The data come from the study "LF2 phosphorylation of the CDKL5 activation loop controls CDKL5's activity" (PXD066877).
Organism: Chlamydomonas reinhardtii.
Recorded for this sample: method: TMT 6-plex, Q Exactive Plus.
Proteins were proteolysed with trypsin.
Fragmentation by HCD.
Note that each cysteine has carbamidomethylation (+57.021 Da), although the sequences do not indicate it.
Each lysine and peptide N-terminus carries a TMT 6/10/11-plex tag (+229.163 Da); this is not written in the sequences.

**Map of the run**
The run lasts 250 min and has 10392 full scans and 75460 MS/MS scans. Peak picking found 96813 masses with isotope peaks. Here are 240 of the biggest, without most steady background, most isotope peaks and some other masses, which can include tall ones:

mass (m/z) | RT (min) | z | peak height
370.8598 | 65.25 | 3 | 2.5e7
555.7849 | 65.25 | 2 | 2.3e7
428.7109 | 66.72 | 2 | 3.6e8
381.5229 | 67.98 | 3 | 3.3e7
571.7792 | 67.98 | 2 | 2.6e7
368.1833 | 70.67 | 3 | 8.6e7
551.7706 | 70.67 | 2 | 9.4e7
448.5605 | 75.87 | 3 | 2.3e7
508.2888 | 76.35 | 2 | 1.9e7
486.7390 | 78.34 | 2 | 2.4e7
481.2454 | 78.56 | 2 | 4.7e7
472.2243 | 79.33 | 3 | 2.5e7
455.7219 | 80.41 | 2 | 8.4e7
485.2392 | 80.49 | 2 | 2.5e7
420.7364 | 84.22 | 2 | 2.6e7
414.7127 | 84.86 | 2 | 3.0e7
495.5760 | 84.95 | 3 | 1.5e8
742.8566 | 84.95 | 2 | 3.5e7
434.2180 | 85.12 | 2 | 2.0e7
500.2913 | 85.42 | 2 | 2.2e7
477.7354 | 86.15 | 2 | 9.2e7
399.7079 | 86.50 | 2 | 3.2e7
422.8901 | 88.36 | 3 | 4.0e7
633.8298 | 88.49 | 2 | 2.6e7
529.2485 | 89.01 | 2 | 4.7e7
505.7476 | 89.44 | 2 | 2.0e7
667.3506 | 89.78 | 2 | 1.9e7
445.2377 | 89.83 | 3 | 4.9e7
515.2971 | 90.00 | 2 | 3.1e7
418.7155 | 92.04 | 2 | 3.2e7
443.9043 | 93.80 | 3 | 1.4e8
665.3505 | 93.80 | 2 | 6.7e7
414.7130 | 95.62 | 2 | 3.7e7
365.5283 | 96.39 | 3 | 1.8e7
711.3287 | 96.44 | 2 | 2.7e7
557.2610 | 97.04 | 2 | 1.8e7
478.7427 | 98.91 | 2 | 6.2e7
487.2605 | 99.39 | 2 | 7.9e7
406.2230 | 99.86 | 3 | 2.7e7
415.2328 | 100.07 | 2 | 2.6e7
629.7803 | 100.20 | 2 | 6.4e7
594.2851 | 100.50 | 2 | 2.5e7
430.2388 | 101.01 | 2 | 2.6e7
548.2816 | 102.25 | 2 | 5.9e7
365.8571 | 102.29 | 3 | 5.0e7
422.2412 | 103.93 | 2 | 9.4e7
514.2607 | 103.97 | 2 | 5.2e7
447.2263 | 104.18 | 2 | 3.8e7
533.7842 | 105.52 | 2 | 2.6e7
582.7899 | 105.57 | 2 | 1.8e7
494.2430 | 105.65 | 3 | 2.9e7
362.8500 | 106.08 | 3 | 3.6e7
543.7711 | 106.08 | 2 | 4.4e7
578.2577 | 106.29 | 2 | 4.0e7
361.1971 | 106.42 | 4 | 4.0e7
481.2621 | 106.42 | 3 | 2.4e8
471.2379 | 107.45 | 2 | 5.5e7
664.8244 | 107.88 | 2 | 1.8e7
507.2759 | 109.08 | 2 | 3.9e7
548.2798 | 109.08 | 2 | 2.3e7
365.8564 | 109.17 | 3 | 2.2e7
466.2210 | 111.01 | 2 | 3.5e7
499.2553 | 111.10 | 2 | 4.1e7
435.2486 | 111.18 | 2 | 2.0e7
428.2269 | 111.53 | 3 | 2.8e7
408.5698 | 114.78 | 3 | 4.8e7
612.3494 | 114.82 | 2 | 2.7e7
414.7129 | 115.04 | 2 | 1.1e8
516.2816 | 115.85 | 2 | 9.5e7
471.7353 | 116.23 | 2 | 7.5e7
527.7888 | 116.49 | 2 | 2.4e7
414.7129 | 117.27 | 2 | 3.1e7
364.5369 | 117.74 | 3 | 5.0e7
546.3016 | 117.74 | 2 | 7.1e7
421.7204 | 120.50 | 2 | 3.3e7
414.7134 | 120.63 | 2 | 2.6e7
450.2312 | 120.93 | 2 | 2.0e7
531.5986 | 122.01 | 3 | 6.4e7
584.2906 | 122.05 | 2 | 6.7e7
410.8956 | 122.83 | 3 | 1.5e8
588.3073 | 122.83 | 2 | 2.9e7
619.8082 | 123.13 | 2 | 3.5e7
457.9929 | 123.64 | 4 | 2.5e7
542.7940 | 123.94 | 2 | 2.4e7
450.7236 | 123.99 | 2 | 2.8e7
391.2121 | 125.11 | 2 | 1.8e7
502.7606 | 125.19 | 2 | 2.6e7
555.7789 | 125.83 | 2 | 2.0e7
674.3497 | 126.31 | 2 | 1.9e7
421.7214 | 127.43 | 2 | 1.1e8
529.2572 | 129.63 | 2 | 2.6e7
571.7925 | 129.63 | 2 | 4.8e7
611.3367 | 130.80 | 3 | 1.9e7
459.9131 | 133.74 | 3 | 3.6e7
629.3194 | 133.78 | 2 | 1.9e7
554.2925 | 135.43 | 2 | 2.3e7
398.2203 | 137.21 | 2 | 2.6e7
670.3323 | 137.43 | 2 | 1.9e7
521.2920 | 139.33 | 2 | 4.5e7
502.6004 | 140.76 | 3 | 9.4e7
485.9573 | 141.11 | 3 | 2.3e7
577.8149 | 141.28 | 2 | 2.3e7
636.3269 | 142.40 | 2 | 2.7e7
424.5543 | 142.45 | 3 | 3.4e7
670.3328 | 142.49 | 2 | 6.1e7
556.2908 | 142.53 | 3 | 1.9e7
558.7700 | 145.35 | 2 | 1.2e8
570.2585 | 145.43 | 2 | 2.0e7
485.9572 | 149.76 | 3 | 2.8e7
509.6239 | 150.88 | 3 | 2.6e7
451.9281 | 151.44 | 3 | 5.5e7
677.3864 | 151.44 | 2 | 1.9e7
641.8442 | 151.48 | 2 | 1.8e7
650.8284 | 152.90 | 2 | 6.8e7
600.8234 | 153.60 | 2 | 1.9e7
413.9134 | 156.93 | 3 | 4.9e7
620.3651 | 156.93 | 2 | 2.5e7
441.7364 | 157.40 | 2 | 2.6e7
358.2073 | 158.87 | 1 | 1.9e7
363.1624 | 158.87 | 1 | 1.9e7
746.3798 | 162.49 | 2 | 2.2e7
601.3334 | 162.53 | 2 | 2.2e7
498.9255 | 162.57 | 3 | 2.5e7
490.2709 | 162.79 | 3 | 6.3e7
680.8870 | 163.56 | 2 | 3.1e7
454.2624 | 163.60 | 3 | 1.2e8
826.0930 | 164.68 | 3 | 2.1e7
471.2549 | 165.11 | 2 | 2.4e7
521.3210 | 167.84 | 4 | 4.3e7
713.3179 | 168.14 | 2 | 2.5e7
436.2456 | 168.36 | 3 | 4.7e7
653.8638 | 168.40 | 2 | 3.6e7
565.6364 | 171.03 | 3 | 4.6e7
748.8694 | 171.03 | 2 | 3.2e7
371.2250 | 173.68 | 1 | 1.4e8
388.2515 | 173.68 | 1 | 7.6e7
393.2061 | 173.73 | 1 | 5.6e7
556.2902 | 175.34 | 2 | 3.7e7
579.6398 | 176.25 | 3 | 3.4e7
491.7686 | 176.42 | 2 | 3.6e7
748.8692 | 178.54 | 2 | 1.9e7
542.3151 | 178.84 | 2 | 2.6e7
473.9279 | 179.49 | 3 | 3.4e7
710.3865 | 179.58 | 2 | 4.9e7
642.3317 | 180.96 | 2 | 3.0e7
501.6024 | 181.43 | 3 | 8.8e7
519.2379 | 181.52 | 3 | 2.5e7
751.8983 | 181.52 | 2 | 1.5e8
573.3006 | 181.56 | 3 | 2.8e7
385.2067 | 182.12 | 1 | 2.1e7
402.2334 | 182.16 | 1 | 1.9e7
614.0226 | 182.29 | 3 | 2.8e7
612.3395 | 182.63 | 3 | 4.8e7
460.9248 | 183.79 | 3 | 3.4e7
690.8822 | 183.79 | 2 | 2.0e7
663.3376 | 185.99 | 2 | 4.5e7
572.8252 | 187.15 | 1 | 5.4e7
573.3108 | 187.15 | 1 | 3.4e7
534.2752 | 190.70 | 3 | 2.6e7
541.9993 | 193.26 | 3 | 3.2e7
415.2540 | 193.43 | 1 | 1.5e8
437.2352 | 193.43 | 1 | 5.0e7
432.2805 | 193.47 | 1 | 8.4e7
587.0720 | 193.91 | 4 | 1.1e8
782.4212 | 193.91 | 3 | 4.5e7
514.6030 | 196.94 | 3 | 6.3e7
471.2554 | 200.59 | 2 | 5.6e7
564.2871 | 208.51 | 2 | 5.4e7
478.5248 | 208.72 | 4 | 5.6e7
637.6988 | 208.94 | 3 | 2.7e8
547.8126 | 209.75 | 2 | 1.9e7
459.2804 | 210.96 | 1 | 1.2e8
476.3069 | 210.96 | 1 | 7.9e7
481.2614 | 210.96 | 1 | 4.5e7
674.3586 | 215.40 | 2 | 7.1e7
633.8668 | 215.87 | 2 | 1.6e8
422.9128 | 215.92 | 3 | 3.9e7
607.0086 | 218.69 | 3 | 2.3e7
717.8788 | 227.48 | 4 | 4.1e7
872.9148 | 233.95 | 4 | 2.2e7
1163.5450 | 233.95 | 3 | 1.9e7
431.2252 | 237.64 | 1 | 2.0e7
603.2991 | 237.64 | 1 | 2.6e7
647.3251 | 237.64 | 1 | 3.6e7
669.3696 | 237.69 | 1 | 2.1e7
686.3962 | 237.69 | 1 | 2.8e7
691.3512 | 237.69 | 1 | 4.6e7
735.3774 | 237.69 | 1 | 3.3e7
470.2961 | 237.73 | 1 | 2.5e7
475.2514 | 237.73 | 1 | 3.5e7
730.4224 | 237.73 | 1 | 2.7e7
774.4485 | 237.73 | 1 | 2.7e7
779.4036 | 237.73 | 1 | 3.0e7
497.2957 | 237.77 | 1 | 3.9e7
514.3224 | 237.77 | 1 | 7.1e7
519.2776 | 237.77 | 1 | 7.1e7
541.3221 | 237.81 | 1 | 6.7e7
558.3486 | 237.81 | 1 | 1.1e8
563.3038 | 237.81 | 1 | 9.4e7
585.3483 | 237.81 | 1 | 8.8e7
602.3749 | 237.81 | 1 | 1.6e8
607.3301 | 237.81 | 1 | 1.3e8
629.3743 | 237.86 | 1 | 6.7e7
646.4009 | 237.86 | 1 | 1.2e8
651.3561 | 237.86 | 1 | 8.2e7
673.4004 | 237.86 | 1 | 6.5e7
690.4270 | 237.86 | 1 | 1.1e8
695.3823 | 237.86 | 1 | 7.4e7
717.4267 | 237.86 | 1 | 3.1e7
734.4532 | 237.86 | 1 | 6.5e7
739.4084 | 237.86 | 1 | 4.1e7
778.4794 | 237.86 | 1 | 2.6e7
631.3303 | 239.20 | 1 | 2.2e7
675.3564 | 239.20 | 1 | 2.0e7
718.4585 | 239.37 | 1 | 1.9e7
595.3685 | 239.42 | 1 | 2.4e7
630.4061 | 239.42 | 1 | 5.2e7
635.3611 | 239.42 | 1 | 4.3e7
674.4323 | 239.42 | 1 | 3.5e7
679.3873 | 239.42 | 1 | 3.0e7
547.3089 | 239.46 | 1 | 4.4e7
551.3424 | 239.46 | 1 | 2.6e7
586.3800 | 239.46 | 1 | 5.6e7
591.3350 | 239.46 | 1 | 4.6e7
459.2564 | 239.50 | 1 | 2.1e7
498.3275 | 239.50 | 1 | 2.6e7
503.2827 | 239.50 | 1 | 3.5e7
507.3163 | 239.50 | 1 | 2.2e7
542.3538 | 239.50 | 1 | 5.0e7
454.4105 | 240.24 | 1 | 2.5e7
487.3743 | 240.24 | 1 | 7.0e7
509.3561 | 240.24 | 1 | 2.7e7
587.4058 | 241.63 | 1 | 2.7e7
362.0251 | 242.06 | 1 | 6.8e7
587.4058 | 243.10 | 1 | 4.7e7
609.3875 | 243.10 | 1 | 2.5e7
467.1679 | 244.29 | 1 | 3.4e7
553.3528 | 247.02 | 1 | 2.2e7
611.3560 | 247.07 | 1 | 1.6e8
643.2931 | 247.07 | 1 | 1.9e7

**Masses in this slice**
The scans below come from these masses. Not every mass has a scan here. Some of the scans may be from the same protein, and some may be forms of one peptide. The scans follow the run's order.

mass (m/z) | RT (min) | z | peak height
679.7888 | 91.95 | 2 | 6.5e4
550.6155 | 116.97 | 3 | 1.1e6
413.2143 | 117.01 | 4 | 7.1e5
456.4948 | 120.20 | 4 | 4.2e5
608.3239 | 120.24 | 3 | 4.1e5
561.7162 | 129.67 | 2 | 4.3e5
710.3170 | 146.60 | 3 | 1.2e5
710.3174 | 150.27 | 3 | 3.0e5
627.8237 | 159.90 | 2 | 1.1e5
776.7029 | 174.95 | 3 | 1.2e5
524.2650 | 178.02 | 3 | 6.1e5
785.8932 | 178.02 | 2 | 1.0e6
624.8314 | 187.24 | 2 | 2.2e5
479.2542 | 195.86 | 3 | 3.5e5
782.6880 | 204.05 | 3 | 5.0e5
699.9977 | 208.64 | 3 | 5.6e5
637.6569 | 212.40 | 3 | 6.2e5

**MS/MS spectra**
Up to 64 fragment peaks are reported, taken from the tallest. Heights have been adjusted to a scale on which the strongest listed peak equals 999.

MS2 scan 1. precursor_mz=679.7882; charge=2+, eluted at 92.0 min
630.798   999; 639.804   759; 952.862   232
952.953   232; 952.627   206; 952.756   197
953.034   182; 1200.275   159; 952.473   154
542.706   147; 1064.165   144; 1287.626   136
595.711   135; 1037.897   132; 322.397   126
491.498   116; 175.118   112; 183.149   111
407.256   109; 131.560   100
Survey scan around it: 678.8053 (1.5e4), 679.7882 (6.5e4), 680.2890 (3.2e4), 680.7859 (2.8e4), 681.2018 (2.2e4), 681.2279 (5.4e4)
What it could be: unknown

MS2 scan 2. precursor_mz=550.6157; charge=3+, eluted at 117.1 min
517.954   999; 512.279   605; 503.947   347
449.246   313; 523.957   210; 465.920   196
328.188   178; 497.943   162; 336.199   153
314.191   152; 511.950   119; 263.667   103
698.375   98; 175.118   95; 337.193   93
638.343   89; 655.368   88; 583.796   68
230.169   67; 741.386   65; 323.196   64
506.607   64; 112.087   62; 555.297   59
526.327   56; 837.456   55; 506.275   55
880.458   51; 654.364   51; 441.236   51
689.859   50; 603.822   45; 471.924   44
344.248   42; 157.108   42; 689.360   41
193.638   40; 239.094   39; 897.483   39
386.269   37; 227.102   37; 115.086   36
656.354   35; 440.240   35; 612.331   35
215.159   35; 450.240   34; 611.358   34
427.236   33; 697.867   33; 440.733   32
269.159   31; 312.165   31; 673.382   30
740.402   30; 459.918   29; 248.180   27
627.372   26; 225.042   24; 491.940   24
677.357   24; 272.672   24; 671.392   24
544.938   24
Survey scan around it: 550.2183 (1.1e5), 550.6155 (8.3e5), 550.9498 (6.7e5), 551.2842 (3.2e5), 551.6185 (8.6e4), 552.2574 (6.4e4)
What it could be:
1. RAS(ph)EPEVSRPGR, probability 99%
Protein: Uncharacterized protein (CHLRE_01g004200v5, A0A2K3E4Z5)
Peak assignments:
112.09: Imm-R-17
157.11: y1-18
175.12: y1
193.64: b1^2
227.10: int(EP)
230.17: intact tag
263.67: b3-98^2
312.17: y3-17
328.19: b4-98^2
336.20: y6^2
386.27: b1
440.24: y8-18^2
440.73: y8-17^2
441.24: b6-98^2
449.25: y8^2
517.95: parent-98^3
526.33: b3-98
544.94: parent-17^3
555.30: y5-17
583.80: y11-98^2
612.33: b9-98^2
654.36: y6-17
655.37: b4-98
671.39: y6
880.46: y8-17
897.48: y8

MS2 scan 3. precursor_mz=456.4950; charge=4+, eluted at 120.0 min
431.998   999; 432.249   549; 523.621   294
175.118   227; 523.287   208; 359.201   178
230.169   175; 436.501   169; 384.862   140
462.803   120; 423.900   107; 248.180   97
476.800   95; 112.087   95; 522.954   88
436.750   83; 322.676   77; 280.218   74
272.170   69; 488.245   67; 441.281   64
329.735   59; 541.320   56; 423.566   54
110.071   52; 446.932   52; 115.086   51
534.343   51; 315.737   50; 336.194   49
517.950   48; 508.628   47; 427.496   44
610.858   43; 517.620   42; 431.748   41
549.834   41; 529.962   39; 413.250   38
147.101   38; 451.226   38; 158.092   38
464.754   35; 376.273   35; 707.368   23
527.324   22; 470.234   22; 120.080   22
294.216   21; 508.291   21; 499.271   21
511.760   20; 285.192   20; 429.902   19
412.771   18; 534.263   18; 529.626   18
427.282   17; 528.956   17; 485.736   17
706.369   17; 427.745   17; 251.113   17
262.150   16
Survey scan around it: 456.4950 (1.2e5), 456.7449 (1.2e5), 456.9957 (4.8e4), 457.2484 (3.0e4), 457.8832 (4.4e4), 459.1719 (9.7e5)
What it could be:
1. KAPS(ph)GAEREPSR, probability 99%
Protein: Uncharacterized protein (CHLRE_12g559300v5, A0A2K3D5L1)
Peak assignments:
112.09: Imm-R-17
158.09: y1-17
175.12: y1
230.17: intact tag
262.15: y2
294.22: b1^2
322.68: y5^2
329.74: b2^2
359.20: y3
412.77: b4-98^2
432.00: parent-98^4
432.25: parent-98^4 isotope
441.28: b5-98^2
451.23: y8^2
470.23: y4-18
476.80: b6-98^2
485.74: y9-98^2
488.25: y4
534.26: y10-98^2
541.32: b7-98^2

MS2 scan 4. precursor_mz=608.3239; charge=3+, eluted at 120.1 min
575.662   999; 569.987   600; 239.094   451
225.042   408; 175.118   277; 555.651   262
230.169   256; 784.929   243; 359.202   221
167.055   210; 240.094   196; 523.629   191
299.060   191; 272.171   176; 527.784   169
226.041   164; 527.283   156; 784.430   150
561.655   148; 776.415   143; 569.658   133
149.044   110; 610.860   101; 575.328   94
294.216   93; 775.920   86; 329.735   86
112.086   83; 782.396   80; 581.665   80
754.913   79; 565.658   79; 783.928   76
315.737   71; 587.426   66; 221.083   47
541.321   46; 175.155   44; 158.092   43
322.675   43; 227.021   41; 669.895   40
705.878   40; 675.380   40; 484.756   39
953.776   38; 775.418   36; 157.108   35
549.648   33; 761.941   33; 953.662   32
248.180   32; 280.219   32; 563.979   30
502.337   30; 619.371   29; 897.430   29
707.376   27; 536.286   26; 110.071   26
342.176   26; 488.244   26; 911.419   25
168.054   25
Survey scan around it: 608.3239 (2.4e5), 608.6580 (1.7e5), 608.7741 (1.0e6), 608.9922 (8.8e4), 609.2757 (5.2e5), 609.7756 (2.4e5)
The same neutral mass as scan 3, in a different charge state and at about the same time. The peaks in common include scan 3's b1^2, b2^2, y1, y3, y4 and y5^2.
What it could be:
1. KAPS(ph)GAEREPSR, probability 99%
Protein: Uncharacterized protein (CHLRE_12g559300v5, A0A2K3D5L1)
Peak assignments:
112.09: Imm-R-17
157.11: y1-18
158.09: y1-17
175.12: y1
230.17: intact tag
294.22: b1^2
322.68: y5^2
329.74: b2^2
342.18: y3-17
359.20: y3
488.24: y4
541.32: b7-98^2
575.66: parent-98^3
587.43: b1
619.37: b8-98^2

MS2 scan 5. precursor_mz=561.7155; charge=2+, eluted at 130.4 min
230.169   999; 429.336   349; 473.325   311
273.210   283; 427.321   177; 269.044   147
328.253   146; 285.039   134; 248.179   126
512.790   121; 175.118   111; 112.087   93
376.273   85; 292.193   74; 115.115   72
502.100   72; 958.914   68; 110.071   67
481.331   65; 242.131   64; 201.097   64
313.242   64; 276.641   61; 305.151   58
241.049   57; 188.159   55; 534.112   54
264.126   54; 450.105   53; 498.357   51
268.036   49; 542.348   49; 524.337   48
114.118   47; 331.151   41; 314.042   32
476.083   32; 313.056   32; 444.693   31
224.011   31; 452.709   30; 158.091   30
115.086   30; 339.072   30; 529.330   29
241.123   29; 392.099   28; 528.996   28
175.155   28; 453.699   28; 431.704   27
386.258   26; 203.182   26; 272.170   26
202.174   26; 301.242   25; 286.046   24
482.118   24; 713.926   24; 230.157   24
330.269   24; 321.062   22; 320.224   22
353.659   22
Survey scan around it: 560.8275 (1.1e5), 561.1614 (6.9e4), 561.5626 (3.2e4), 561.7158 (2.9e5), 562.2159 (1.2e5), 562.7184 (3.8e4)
What it could be: no reliable match

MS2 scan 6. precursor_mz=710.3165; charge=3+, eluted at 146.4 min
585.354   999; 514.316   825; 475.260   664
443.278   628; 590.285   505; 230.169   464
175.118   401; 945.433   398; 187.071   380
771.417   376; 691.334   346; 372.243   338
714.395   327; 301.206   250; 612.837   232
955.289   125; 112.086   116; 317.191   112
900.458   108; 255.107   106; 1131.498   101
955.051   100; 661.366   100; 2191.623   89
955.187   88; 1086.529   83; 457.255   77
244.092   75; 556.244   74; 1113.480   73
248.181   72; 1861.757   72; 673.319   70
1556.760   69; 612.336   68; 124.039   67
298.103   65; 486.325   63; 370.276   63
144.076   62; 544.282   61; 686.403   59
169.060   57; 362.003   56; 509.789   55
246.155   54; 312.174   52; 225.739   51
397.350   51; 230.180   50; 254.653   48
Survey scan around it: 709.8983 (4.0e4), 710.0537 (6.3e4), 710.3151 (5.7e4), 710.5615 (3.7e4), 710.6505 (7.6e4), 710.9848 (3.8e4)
What it could be:
1. AAAAAEGEGEGS(ph)QTDGTAAR, probability 95%
Protein: Iar1 InvA related Kinesin (iar1, Q7X931)
Peak assignments:
112.09: Imm-R-17
169.06: int(EG-18)
175.12: y1
187.07: int(EG)
230.17: intact tag
244.09: int(GEG)
246.16: y2
301.21: b1
317.19: y3
372.24: b2
443.28: b3
475.26: y5
514.32: b4
585.35: b5
590.29: y6
673.32: y7-18
686.40: a6
691.33: y7
714.40: b6
771.42: b7
900.46: b8
945.43: y10-98
1086.53: b10
1131.50: y12-98

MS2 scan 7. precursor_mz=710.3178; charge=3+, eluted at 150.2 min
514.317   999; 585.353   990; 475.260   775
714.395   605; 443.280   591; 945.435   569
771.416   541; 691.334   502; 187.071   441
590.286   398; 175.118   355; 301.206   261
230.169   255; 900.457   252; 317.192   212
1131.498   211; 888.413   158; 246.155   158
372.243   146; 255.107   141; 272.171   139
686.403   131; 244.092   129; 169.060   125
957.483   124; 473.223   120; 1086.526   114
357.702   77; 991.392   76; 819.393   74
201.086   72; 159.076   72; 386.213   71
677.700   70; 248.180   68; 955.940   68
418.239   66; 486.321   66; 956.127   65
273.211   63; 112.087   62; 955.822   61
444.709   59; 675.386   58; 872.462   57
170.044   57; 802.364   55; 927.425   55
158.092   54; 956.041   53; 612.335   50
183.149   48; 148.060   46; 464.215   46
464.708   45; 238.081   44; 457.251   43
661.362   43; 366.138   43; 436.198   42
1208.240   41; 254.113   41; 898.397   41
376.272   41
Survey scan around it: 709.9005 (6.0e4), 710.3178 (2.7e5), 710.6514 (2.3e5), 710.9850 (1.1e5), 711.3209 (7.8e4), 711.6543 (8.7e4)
Same precursor as scan 6, but 4 min later. Recurring here: scan 6's b8, b10, y1, y2, y3, y5, y6 and y7.
What it could be:
1. AAAAAEGEGEGS(ph)QTDGTAAR, probability 99%
Protein: Iar1 InvA related Kinesin (iar1, Q7X931)
Peak assignments:
112.09: Imm-R-17
158.09: y1-17
159.08: int(GT)
169.06: int(EG-18)
175.12: y1
187.07: int(EG)
201.09: int(AE)
230.17: intact tag
244.09: int(GEG)
246.16: y2
273.21: a1
301.21: b1
317.19: y3
372.24: b2
418.24: y4
443.28: b3
444.71: y9-98^2
457.25: y5-18
473.22: y10-98^2
475.26: y5
486.32: a4
514.32: b4
585.35: b5
590.29: y6
686.40: a6
691.33: y7
714.40: b6
771.42: b7
802.36: y8-17
819.39: y8
872.46: a8
888.41: y9-98
900.46: b8
945.44: y10-98
957.48: b9
1086.53: b10
1131.50: y12-98

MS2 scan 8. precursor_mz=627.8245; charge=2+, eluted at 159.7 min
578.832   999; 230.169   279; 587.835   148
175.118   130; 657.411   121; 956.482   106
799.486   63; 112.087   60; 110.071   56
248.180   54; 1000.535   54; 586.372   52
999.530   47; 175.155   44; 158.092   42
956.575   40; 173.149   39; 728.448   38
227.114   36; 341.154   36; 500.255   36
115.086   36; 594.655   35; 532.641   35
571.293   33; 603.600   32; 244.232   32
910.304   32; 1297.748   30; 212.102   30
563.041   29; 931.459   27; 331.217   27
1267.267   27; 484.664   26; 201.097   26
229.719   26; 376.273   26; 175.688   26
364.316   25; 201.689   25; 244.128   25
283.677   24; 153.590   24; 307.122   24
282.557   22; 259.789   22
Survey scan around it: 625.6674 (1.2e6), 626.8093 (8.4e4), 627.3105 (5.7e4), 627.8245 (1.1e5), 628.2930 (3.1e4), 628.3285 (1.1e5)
What it could be:
1. TAALAAANS(ph)R, probability 99%
Protein: Uncharacterized protein (CHLRE_01g004200v5, A0A2K3E4Z5)
Peak assignments:
112.09: Imm-R-17
158.09: y1-17
175.12: y1
230.17: intact tag
331.22: b1
500.26: y5-98
571.29: y6-98
578.83: parent-98^2
586.37: b4
657.41: b5
728.45: b6
799.49: b7

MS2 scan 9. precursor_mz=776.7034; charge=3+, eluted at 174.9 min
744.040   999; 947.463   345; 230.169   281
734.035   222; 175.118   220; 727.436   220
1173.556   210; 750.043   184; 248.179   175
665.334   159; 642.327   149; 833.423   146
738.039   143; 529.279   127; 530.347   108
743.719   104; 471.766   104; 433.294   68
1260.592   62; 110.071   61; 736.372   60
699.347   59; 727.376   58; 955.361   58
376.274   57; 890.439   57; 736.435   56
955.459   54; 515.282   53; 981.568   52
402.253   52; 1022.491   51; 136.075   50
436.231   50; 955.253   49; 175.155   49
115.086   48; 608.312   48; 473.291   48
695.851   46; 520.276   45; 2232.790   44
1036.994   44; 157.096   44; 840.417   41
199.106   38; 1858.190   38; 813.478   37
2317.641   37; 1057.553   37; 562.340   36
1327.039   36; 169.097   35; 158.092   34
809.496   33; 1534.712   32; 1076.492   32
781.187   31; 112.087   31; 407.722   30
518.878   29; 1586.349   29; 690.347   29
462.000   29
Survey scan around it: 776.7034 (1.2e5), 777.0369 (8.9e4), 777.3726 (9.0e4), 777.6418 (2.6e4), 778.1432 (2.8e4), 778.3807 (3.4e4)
What it could be:
1. GSSRGS(ph)AGVSPEGGPAGGYAAAR, probability 50%
2. GS(ph)SRGSAGVSPEGGPAGGYAAAR, probability 25%
3. GSS(ph)RGSAGVSPEGGPAGGYAAAR, probability 25%
Protein: Flagellar associated protein (CHLRE_14g625550v5, A0A2K3CYA1)
Peak assignments, taking the likeliest candidate:
112.09: Imm-R-17
136.08: Imm-Y
157.10: int(GV)
158.09: y1-17
169.10: int(PA)
175.12: y1
230.17: intact tag
407.72: b7-98^2
436.23: b8-98^2
529.28: b10-98^2
608.31: y6
642.33: b12-98^2
665.33: y7
699.35: b14-98^2
736.37: y8
744.04: parent-98^3
833.42: y9
840.42: b18-98^2
890.44: y10
947.46: y11
1057.55: b10-98
1173.56: y13
1260.59: y14

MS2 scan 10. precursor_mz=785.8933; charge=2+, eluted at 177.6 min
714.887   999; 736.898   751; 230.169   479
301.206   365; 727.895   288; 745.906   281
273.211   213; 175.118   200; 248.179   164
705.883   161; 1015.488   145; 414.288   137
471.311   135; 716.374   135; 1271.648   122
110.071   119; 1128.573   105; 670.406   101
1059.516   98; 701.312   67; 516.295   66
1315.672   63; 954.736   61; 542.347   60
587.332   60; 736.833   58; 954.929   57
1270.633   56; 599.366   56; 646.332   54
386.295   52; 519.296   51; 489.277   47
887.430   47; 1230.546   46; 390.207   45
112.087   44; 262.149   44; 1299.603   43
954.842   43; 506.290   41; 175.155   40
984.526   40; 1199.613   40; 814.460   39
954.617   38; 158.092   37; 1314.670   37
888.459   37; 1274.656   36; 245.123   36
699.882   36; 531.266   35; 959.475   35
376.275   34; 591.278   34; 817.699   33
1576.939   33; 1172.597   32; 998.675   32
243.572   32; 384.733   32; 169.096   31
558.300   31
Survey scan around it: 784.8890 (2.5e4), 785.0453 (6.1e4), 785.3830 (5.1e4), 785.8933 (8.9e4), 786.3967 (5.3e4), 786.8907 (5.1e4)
What it could be:
1. AIGAGAGSTS(ph)VGASR, probability 85%
2. AIGAGAGST(ph)SVGASR, probability 10%
Protein: RING-type domain-containing protein (CHLRE_03g158400v5, A0A2K3DW76)
Peak assignments, taking the likeliest candidate:
112.09: Imm-R-17
158.09: y1-17
175.12: y1
230.17: intact tag
245.12: y2-17
262.15: y2
273.21: a1
301.21: b1
386.30: a2
390.21: y4
414.29: b2
471.31: b3
489.28: y5
542.35: b4
558.30: y6-98
599.37: b5
670.41: b6
736.90: parent-98^2
814.46: b8
984.53: b10-98
1059.52: y13-98
1172.60: y14-98

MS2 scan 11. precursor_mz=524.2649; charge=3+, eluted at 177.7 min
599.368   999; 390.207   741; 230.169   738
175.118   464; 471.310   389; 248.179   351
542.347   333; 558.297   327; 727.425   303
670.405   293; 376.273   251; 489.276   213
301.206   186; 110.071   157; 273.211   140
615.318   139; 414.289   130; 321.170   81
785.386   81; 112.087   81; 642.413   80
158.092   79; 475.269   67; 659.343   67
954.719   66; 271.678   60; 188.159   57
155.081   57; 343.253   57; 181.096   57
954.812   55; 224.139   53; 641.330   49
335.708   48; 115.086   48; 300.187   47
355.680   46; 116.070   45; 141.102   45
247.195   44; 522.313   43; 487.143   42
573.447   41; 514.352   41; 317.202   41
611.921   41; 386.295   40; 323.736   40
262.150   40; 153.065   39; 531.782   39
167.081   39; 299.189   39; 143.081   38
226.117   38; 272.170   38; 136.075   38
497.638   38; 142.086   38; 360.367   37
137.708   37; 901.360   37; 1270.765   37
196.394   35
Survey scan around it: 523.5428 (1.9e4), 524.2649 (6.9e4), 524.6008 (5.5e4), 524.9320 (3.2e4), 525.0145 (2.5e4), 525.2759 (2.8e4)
The same neutral mass as scan 10, at another charge and at about the same time. Recurring here: that scan's b3, b4, b5, b6, y1, y2, y4 and y5.
What it could be:
1. AIGAGAGSTS(ph)VGASR, probability 95%
Protein: RING-type domain-containing protein (CHLRE_03g158400v5, A0A2K3DW76)
Peak assignments:
112.09: Imm-R-17
158.09: y1-17
175.12: y1
230.17: intact tag
262.15: y2
273.21: a1
301.21: b1
386.30: a2
390.21: y4
414.29: b2
471.31: b3
489.28: y5
514.35: a4
542.35: b4
558.30: y6-98
599.37: b5
642.41: a6
659.34: y7-98
670.41: b6
727.43: b7

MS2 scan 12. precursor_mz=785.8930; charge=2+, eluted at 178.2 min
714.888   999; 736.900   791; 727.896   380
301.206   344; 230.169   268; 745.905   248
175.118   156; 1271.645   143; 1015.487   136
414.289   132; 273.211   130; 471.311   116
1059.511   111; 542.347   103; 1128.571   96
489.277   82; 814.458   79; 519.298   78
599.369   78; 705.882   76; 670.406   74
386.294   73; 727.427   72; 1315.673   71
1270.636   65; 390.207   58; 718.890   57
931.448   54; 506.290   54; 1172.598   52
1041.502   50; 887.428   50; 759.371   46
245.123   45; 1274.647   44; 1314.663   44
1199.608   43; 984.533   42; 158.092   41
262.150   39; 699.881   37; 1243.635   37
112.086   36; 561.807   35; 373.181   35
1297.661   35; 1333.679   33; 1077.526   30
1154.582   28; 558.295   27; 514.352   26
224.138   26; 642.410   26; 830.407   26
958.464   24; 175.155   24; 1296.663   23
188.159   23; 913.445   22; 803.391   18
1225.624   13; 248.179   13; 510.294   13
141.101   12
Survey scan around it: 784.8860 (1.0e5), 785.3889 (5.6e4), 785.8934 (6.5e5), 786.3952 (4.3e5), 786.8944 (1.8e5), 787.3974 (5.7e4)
The same precursor as scan 10. The peaks in common include that scan's b4, b5, b6, b8, y1, y2, y4 and y5.
What it could be:
1. AIGAGAGSTS(ph)VGASR, probability 90%
2. AIGAGAGST(ph)SVGASR, probability 10%
Protein: RING-type domain-containing protein (CHLRE_03g158400v5, A0A2K3DW76)
Peak assignments, taking the likeliest candidate:
112.09: Imm-R-17
158.09: y1-17
175.12: y1
230.17: intact tag
245.12: y2-17
262.15: y2
273.21: a1
301.21: b1
373.18: y4-17
386.29: a2
390.21: y4
414.29: b2
471.31: b3
489.28: y5
514.35: a4
542.35: b4
558.30: y6-98
599.37: b5
642.41: a6
670.41: b6
727.43: b7
736.90: parent-98^2
803.39: y9-98
814.46: b8
931.45: y11-98
984.53: b10-98
1059.51: y13-98
1172.60: y14-98

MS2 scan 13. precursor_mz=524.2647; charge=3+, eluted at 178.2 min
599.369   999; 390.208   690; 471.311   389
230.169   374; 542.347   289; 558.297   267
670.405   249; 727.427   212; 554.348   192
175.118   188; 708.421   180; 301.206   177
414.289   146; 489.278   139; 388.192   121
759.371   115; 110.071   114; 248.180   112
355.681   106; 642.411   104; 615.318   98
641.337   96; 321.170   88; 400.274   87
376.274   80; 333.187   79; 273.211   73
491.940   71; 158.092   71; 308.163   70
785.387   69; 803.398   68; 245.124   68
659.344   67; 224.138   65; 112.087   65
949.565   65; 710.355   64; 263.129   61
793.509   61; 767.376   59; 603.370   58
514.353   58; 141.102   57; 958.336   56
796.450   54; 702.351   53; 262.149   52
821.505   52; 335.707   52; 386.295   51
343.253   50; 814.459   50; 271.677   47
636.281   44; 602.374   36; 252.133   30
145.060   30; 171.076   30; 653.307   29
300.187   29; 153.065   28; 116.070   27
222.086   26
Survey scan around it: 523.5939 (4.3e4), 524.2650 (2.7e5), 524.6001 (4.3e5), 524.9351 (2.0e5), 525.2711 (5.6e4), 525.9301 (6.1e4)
Same neutral mass as scan 10, at another charge. Recurring here: scan 10's b4, b5, b6, b8, y1, y2, y4 and y5.
What it could be:
1. AIGAGAGSTS(ph)VGASR, probability 95%
Protein: RING-type domain-containing protein (CHLRE_03g158400v5, A0A2K3DW76)
Peak assignments:
112.09: Imm-R-17
145.06: int(GS)
158.09: y1-17
175.12: y1
230.17: intact tag
245.12: y2-17
262.15: y2
273.21: a1
301.21: b1
333.19: y3
386.30: a2
390.21: y4
414.29: b2
471.31: b3
489.28: y5
514.35: a4
542.35: b4
558.30: y6-98
599.37: b5
642.41: a6
659.34: y7-98
670.41: b6
727.43: b7
796.45: b8-18
803.40: y9-98
814.46: b8

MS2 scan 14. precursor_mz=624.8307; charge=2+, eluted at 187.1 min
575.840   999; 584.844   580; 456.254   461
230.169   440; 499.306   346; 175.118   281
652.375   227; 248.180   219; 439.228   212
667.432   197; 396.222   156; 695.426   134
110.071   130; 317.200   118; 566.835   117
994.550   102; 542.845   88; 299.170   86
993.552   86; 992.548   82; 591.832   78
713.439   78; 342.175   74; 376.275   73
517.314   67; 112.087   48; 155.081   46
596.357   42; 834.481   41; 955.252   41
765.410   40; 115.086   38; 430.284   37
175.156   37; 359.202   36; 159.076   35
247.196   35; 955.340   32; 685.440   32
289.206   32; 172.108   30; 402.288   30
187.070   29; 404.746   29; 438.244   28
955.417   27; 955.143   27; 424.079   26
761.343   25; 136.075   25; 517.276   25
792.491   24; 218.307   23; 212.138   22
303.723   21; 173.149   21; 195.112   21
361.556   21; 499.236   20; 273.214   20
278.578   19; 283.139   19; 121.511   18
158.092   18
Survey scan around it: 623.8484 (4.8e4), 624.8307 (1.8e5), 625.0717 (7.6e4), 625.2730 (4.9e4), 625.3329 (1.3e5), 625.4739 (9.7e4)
What it could be:
1. SLS(ph)PVPPSR, probability 99%
Protein: SAM domain-containing protein (CHLRE_12g535800v5, A0A2K3D549)
Peak assignments:
112.09: Imm-R-17
158.09: y1-17
175.12: y1
195.11: int(PP)
230.17: intact tag
289.21: a1
317.20: b1
342.18: y3-17
359.20: y3
402.29: a2
430.28: b2
438.24: y4-18
439.23: y4-17
456.25: y4
499.31: b3-98
575.84: parent-98^2
596.36: b4-98
652.38: y6
695.43: b5-98
834.48: y8-98

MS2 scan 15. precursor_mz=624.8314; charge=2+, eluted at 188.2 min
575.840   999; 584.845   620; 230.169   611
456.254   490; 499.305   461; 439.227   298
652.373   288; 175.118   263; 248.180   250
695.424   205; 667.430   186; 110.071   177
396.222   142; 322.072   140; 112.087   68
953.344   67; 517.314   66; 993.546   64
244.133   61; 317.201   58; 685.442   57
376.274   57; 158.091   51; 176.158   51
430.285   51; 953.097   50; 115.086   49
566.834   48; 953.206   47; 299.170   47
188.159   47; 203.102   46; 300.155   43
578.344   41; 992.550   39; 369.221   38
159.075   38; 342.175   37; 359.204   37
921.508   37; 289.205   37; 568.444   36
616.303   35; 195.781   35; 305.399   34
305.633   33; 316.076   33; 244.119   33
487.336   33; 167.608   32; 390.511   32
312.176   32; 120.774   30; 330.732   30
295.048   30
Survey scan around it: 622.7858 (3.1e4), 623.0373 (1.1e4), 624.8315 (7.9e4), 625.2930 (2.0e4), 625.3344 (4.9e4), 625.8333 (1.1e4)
The same precursor as scan 14. Recurring here: scan 14's b1, b2, y1, y3, y4 and y6.
What it could be:
1. SLS(ph)PVPPSR, probability 99%
Protein: SAM domain-containing protein (CHLRE_12g535800v5, A0A2K3D549)
Peak assignments:
112.09: Imm-R-17
158.09: y1-17
175.12: y1
230.17: intact tag
289.21: a1
317.20: b1
342.18: y3-17
359.20: y3
430.29: b2
439.23: y4-17
456.25: y4
499.31: b3-98
575.84: parent-98^2
652.37: y6
695.42: b5-98

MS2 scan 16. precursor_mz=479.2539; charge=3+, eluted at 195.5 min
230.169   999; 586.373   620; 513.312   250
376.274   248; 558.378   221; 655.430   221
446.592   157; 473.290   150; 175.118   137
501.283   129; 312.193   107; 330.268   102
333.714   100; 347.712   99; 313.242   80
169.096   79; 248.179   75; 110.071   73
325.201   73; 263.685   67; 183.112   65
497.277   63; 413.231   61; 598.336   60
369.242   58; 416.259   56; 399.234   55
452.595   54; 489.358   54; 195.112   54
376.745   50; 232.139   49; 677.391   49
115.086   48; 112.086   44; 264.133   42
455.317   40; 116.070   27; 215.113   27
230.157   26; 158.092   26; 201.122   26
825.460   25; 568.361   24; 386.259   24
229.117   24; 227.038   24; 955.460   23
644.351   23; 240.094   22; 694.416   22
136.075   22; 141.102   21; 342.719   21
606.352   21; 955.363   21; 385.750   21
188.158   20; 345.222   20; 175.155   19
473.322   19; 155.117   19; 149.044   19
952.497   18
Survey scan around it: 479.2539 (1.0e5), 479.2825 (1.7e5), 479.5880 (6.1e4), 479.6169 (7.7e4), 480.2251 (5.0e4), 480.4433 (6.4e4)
What it could be:
1. RPAS(ph)AMPALGR, probability 99%
Protein: Uncharacterized protein (CHLRE_01g004200v5, A0A2K3E4Z5)
Peak assignments:
112.09: Imm-R-17
158.09: y1-17
175.12: y1
215.11: y2-17
230.17: intact tag
232.14: y2
312.19: b4-98^2
345.22: y3
347.71: b5-98^2
399.23: y4-17
413.23: b6-98^2
416.26: y4
446.59: parent-98^3
497.28: b8-98^2
513.31: y5
644.35: y6
694.42: b5-98
825.46: b6-98
952.50: y10-98

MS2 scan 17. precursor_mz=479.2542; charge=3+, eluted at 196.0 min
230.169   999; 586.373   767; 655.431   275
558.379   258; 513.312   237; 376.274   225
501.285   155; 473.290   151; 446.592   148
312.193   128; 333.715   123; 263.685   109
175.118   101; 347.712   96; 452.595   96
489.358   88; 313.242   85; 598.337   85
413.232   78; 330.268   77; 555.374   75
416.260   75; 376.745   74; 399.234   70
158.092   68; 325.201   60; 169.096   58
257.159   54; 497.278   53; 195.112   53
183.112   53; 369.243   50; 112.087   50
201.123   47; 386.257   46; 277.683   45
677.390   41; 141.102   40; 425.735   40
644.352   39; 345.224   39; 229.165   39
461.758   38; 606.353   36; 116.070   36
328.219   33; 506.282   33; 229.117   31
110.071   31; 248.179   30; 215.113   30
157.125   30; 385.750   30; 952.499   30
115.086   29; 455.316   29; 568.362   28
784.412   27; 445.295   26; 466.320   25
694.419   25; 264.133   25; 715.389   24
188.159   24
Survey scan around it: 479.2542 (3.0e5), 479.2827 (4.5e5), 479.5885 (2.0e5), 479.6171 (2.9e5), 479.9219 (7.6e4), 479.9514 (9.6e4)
Same precursor as scan 16. Shared peaks include that scan's y1, y3, y4, y5 and y6.
What it could be:
1. RPAS(ph)AMPALGR, probability 99%
Protein: Uncharacterized protein (CHLRE_01g004200v5, A0A2K3E4Z5)
Peak assignments:
112.09: Imm-R-17
158.09: y1-17
175.12: y1
215.11: y2-17
230.17: intact tag
257.16: y5^2
277.68: b3^2
312.19: b4-98^2
345.22: y3
347.71: b5-98^2
399.23: y4-17
413.23: b6-98^2
416.26: y4
446.59: parent-98^3
461.76: b7-98^2
497.28: b8-98^2
513.31: y5
644.35: y6
694.42: b5-98
715.39: y7
784.41: y8-98
952.50: y10-98

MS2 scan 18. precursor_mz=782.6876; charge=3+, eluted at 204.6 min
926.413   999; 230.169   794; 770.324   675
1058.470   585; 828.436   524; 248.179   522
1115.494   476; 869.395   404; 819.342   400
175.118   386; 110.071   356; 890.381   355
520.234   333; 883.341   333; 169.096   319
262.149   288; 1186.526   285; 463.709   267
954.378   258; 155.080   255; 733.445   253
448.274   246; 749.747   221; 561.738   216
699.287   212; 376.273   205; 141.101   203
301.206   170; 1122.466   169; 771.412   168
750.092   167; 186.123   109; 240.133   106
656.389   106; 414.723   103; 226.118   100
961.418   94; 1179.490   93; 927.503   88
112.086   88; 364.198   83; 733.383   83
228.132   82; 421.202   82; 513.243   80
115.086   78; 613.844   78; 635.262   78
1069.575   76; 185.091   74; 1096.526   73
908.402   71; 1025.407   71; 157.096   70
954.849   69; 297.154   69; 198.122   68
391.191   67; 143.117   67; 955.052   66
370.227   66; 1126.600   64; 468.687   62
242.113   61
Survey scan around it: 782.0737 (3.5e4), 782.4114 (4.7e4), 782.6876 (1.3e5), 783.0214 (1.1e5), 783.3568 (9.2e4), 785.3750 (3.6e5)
What it could be:
1. AS(ph)SSGAVGVAAGPAATM(ox)DEESR, probability 45%
2. ASS(ph)SGAVGVAAGPAATM(ox)DEESR, probability 35%
3. ASSS(ph)GAVGVAAGPAATM(ox)DEESR, probability 15%
Protein: Uncharacterized protein (CHLRE_01g004200v5, A0A2K3E4Z5)
Peak assignments, taking the likeliest candidate:
112.09: Imm-R-17
141.10: int(PA-28)
155.08: int(GP)
157.10: int(VG)
169.10: int(PA)
175.12: y1
226.12: int(AGP)
228.13: int(GAV)
230.17: intact tag
240.13: int(PAA)
262.15: y2
297.15: int(AAGP)
301.21: b1
370.23: b2-98
391.19: y3
468.69: y8-18^2
520.23: y4
561.74: y10^2
635.26: y5
699.29: b5
770.32: b6
771.41: b7-98
819.34: y7-64
828.44: b8-98
869.40: b7
883.34: y7
890.38: y8-64
908.40: b8-18
926.41: b8
927.50: b9-98
954.38: y8
961.42: y9-64
1025.41: y9
1058.47: y10-64
1069.58: b11-98
1096.53: b10
1115.49: y11-64
1122.47: y10
1126.60: b12-98
1179.49: y11
1186.53: y12-64

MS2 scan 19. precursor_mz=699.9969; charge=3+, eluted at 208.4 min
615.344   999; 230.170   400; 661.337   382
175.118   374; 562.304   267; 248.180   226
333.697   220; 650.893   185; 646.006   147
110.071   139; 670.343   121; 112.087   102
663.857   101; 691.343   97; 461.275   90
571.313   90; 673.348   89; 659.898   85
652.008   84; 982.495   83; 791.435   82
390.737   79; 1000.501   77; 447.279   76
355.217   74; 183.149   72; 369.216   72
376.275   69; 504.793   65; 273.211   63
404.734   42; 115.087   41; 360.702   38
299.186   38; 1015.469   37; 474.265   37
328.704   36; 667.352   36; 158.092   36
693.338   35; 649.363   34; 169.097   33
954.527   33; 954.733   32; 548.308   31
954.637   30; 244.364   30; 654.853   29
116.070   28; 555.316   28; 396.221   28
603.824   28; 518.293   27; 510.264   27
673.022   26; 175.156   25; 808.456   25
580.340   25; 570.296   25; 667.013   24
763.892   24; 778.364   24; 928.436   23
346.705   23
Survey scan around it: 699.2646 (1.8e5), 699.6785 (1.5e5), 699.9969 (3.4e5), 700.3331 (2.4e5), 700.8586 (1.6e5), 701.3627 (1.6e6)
What it could be:
1. GRPGS(ph)AALSDM(ox)DPITER, probability 98%
Protein: Uncharacterized protein (CHLRE_12g559300v5, A0A2K3D5L1)
Peak assignments:
112.09: Imm-R-17
158.09: y1-17
175.12: y1
230.17: intact tag
299.19: b4^2
333.70: b5-98^2
369.22: b6-98^2
404.73: b7-98^2
461.28: b8-98^2
504.79: b9-98^2
510.26: b8^2
518.29: y4
562.30: b10-98^2
580.34: b4-17
615.34: y5
693.34: b12-98^2
808.46: b7-98
928.44: y8-64
1015.47: y9-64

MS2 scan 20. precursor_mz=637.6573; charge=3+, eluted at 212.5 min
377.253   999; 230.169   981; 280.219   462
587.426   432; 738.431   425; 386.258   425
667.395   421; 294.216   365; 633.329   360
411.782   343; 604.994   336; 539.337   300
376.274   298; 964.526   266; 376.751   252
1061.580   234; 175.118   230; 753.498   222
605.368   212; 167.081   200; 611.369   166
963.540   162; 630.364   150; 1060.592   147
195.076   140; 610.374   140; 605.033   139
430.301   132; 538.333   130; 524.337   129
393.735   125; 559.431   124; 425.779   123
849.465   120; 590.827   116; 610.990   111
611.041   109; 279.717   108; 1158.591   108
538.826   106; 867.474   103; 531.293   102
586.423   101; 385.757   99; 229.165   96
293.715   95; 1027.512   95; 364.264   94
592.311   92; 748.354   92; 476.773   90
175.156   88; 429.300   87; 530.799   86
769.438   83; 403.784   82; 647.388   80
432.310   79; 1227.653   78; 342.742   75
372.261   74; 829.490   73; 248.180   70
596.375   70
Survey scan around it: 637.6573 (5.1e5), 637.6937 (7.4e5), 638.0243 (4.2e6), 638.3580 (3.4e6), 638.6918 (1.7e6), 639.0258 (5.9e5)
What it could be:
1. LTADRPS(ph)LDGAGSSVR, probability 90%
Protein: SAM domain-containing protein (CHLRE_12g535800v5, A0A2K3D549)
Peak assignments:
175.12: y1
230.17: intact tag
393.74: b5^2
476.77: b7-98^2
590.83: b9-98^2
592.31: y12-98^2
604.99: parent-98^3
630.36: b4
633.33: y7
748.35: y8
769.44: b5-17
1027.51: y11-98

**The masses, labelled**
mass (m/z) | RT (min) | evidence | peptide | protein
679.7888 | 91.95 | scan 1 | unknown | -
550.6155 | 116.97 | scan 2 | RAS(ph)EPEVSRPGR | Uncharacterized protein (A0A2K3E4Z5)
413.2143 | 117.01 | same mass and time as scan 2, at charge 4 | RAS(ph)EPEVSRPGR | Uncharacterized protein (A0A2K3E4Z5)
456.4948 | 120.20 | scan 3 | KAPS(ph)GAEREPSR | Uncharacterized protein (A0A2K3D5L1)
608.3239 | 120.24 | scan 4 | KAPS(ph)GAEREPSR | Uncharacterized protein (A0A2K3D5L1)
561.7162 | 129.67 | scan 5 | unknown | -
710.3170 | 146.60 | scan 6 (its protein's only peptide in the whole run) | AAAAAEGEGEGS(ph)QTDGTAAR | iar1 (rests on one peptide)
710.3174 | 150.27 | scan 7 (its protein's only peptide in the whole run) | AAAAAEGEGEGS(ph)QTDGTAAR | iar1 (rests on one peptide)
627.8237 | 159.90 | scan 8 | TAALAAANS(ph)R | Uncharacterized protein (A0A2K3E4Z5)
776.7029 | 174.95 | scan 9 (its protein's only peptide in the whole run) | GSSRGS(ph)AGVSPEGGPAGGYAAAR (site uncertain) | Flagellar associated protein (A0A2K3CYA1) (rests on one peptide)
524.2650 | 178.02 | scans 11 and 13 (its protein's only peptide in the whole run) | AIGAGAGSTS(ph)VGASR | RING-type domain-containing protein (A0A2K3DW76) (rests on one peptide)
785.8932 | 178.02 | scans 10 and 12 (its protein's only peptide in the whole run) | AIGAGAGSTS(ph)VGASR (site uncertain) | RING-type domain-containing protein (A0A2K3DW76) (rests on one peptide)
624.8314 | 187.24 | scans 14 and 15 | SLS(ph)PVPPSR | SAM domain-containing protein (A0A2K3D549)
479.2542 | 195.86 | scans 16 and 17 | RPAS(ph)AMPALGR | Uncharacterized protein (A0A2K3E4Z5)
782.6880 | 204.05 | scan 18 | AS(ph)SSGAVGVAAGPAATM(ox)DEESR (site uncertain) | Uncharacterized protein (A0A2K3E4Z5)
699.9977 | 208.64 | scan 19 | GRPGS(ph)AALSDM(ox)DPITER | Uncharacterized protein (A0A2K3D5L1)
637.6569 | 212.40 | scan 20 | LTADRPS(ph)LDGAGSSVR | SAM domain-containing protein (A0A2K3D549)

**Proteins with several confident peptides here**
- Scans 2, 8, 16, 17 and 18: 4 peptides of Uncharacterized protein (CHLRE_01g004200v5, A0A2K3E4Z5). These scans cover residues 3-14, 102-111, 125-146 and 280-290 of its 1031 residues.
- Scans 3, 4 and 19: 2 peptides of Uncharacterized protein (CHLRE_12g559300v5, A0A2K3D5L1). These scans cover residues 101-112 and 272-288 of its 1053 residues.
- Scans 14, 15 and 20: 2 peptides of SAM domain-containing protein (CHLRE_12g535800v5, A0A2K3D549). These scans cover residues 731-746 and 1342-1350 of its 2535 residues.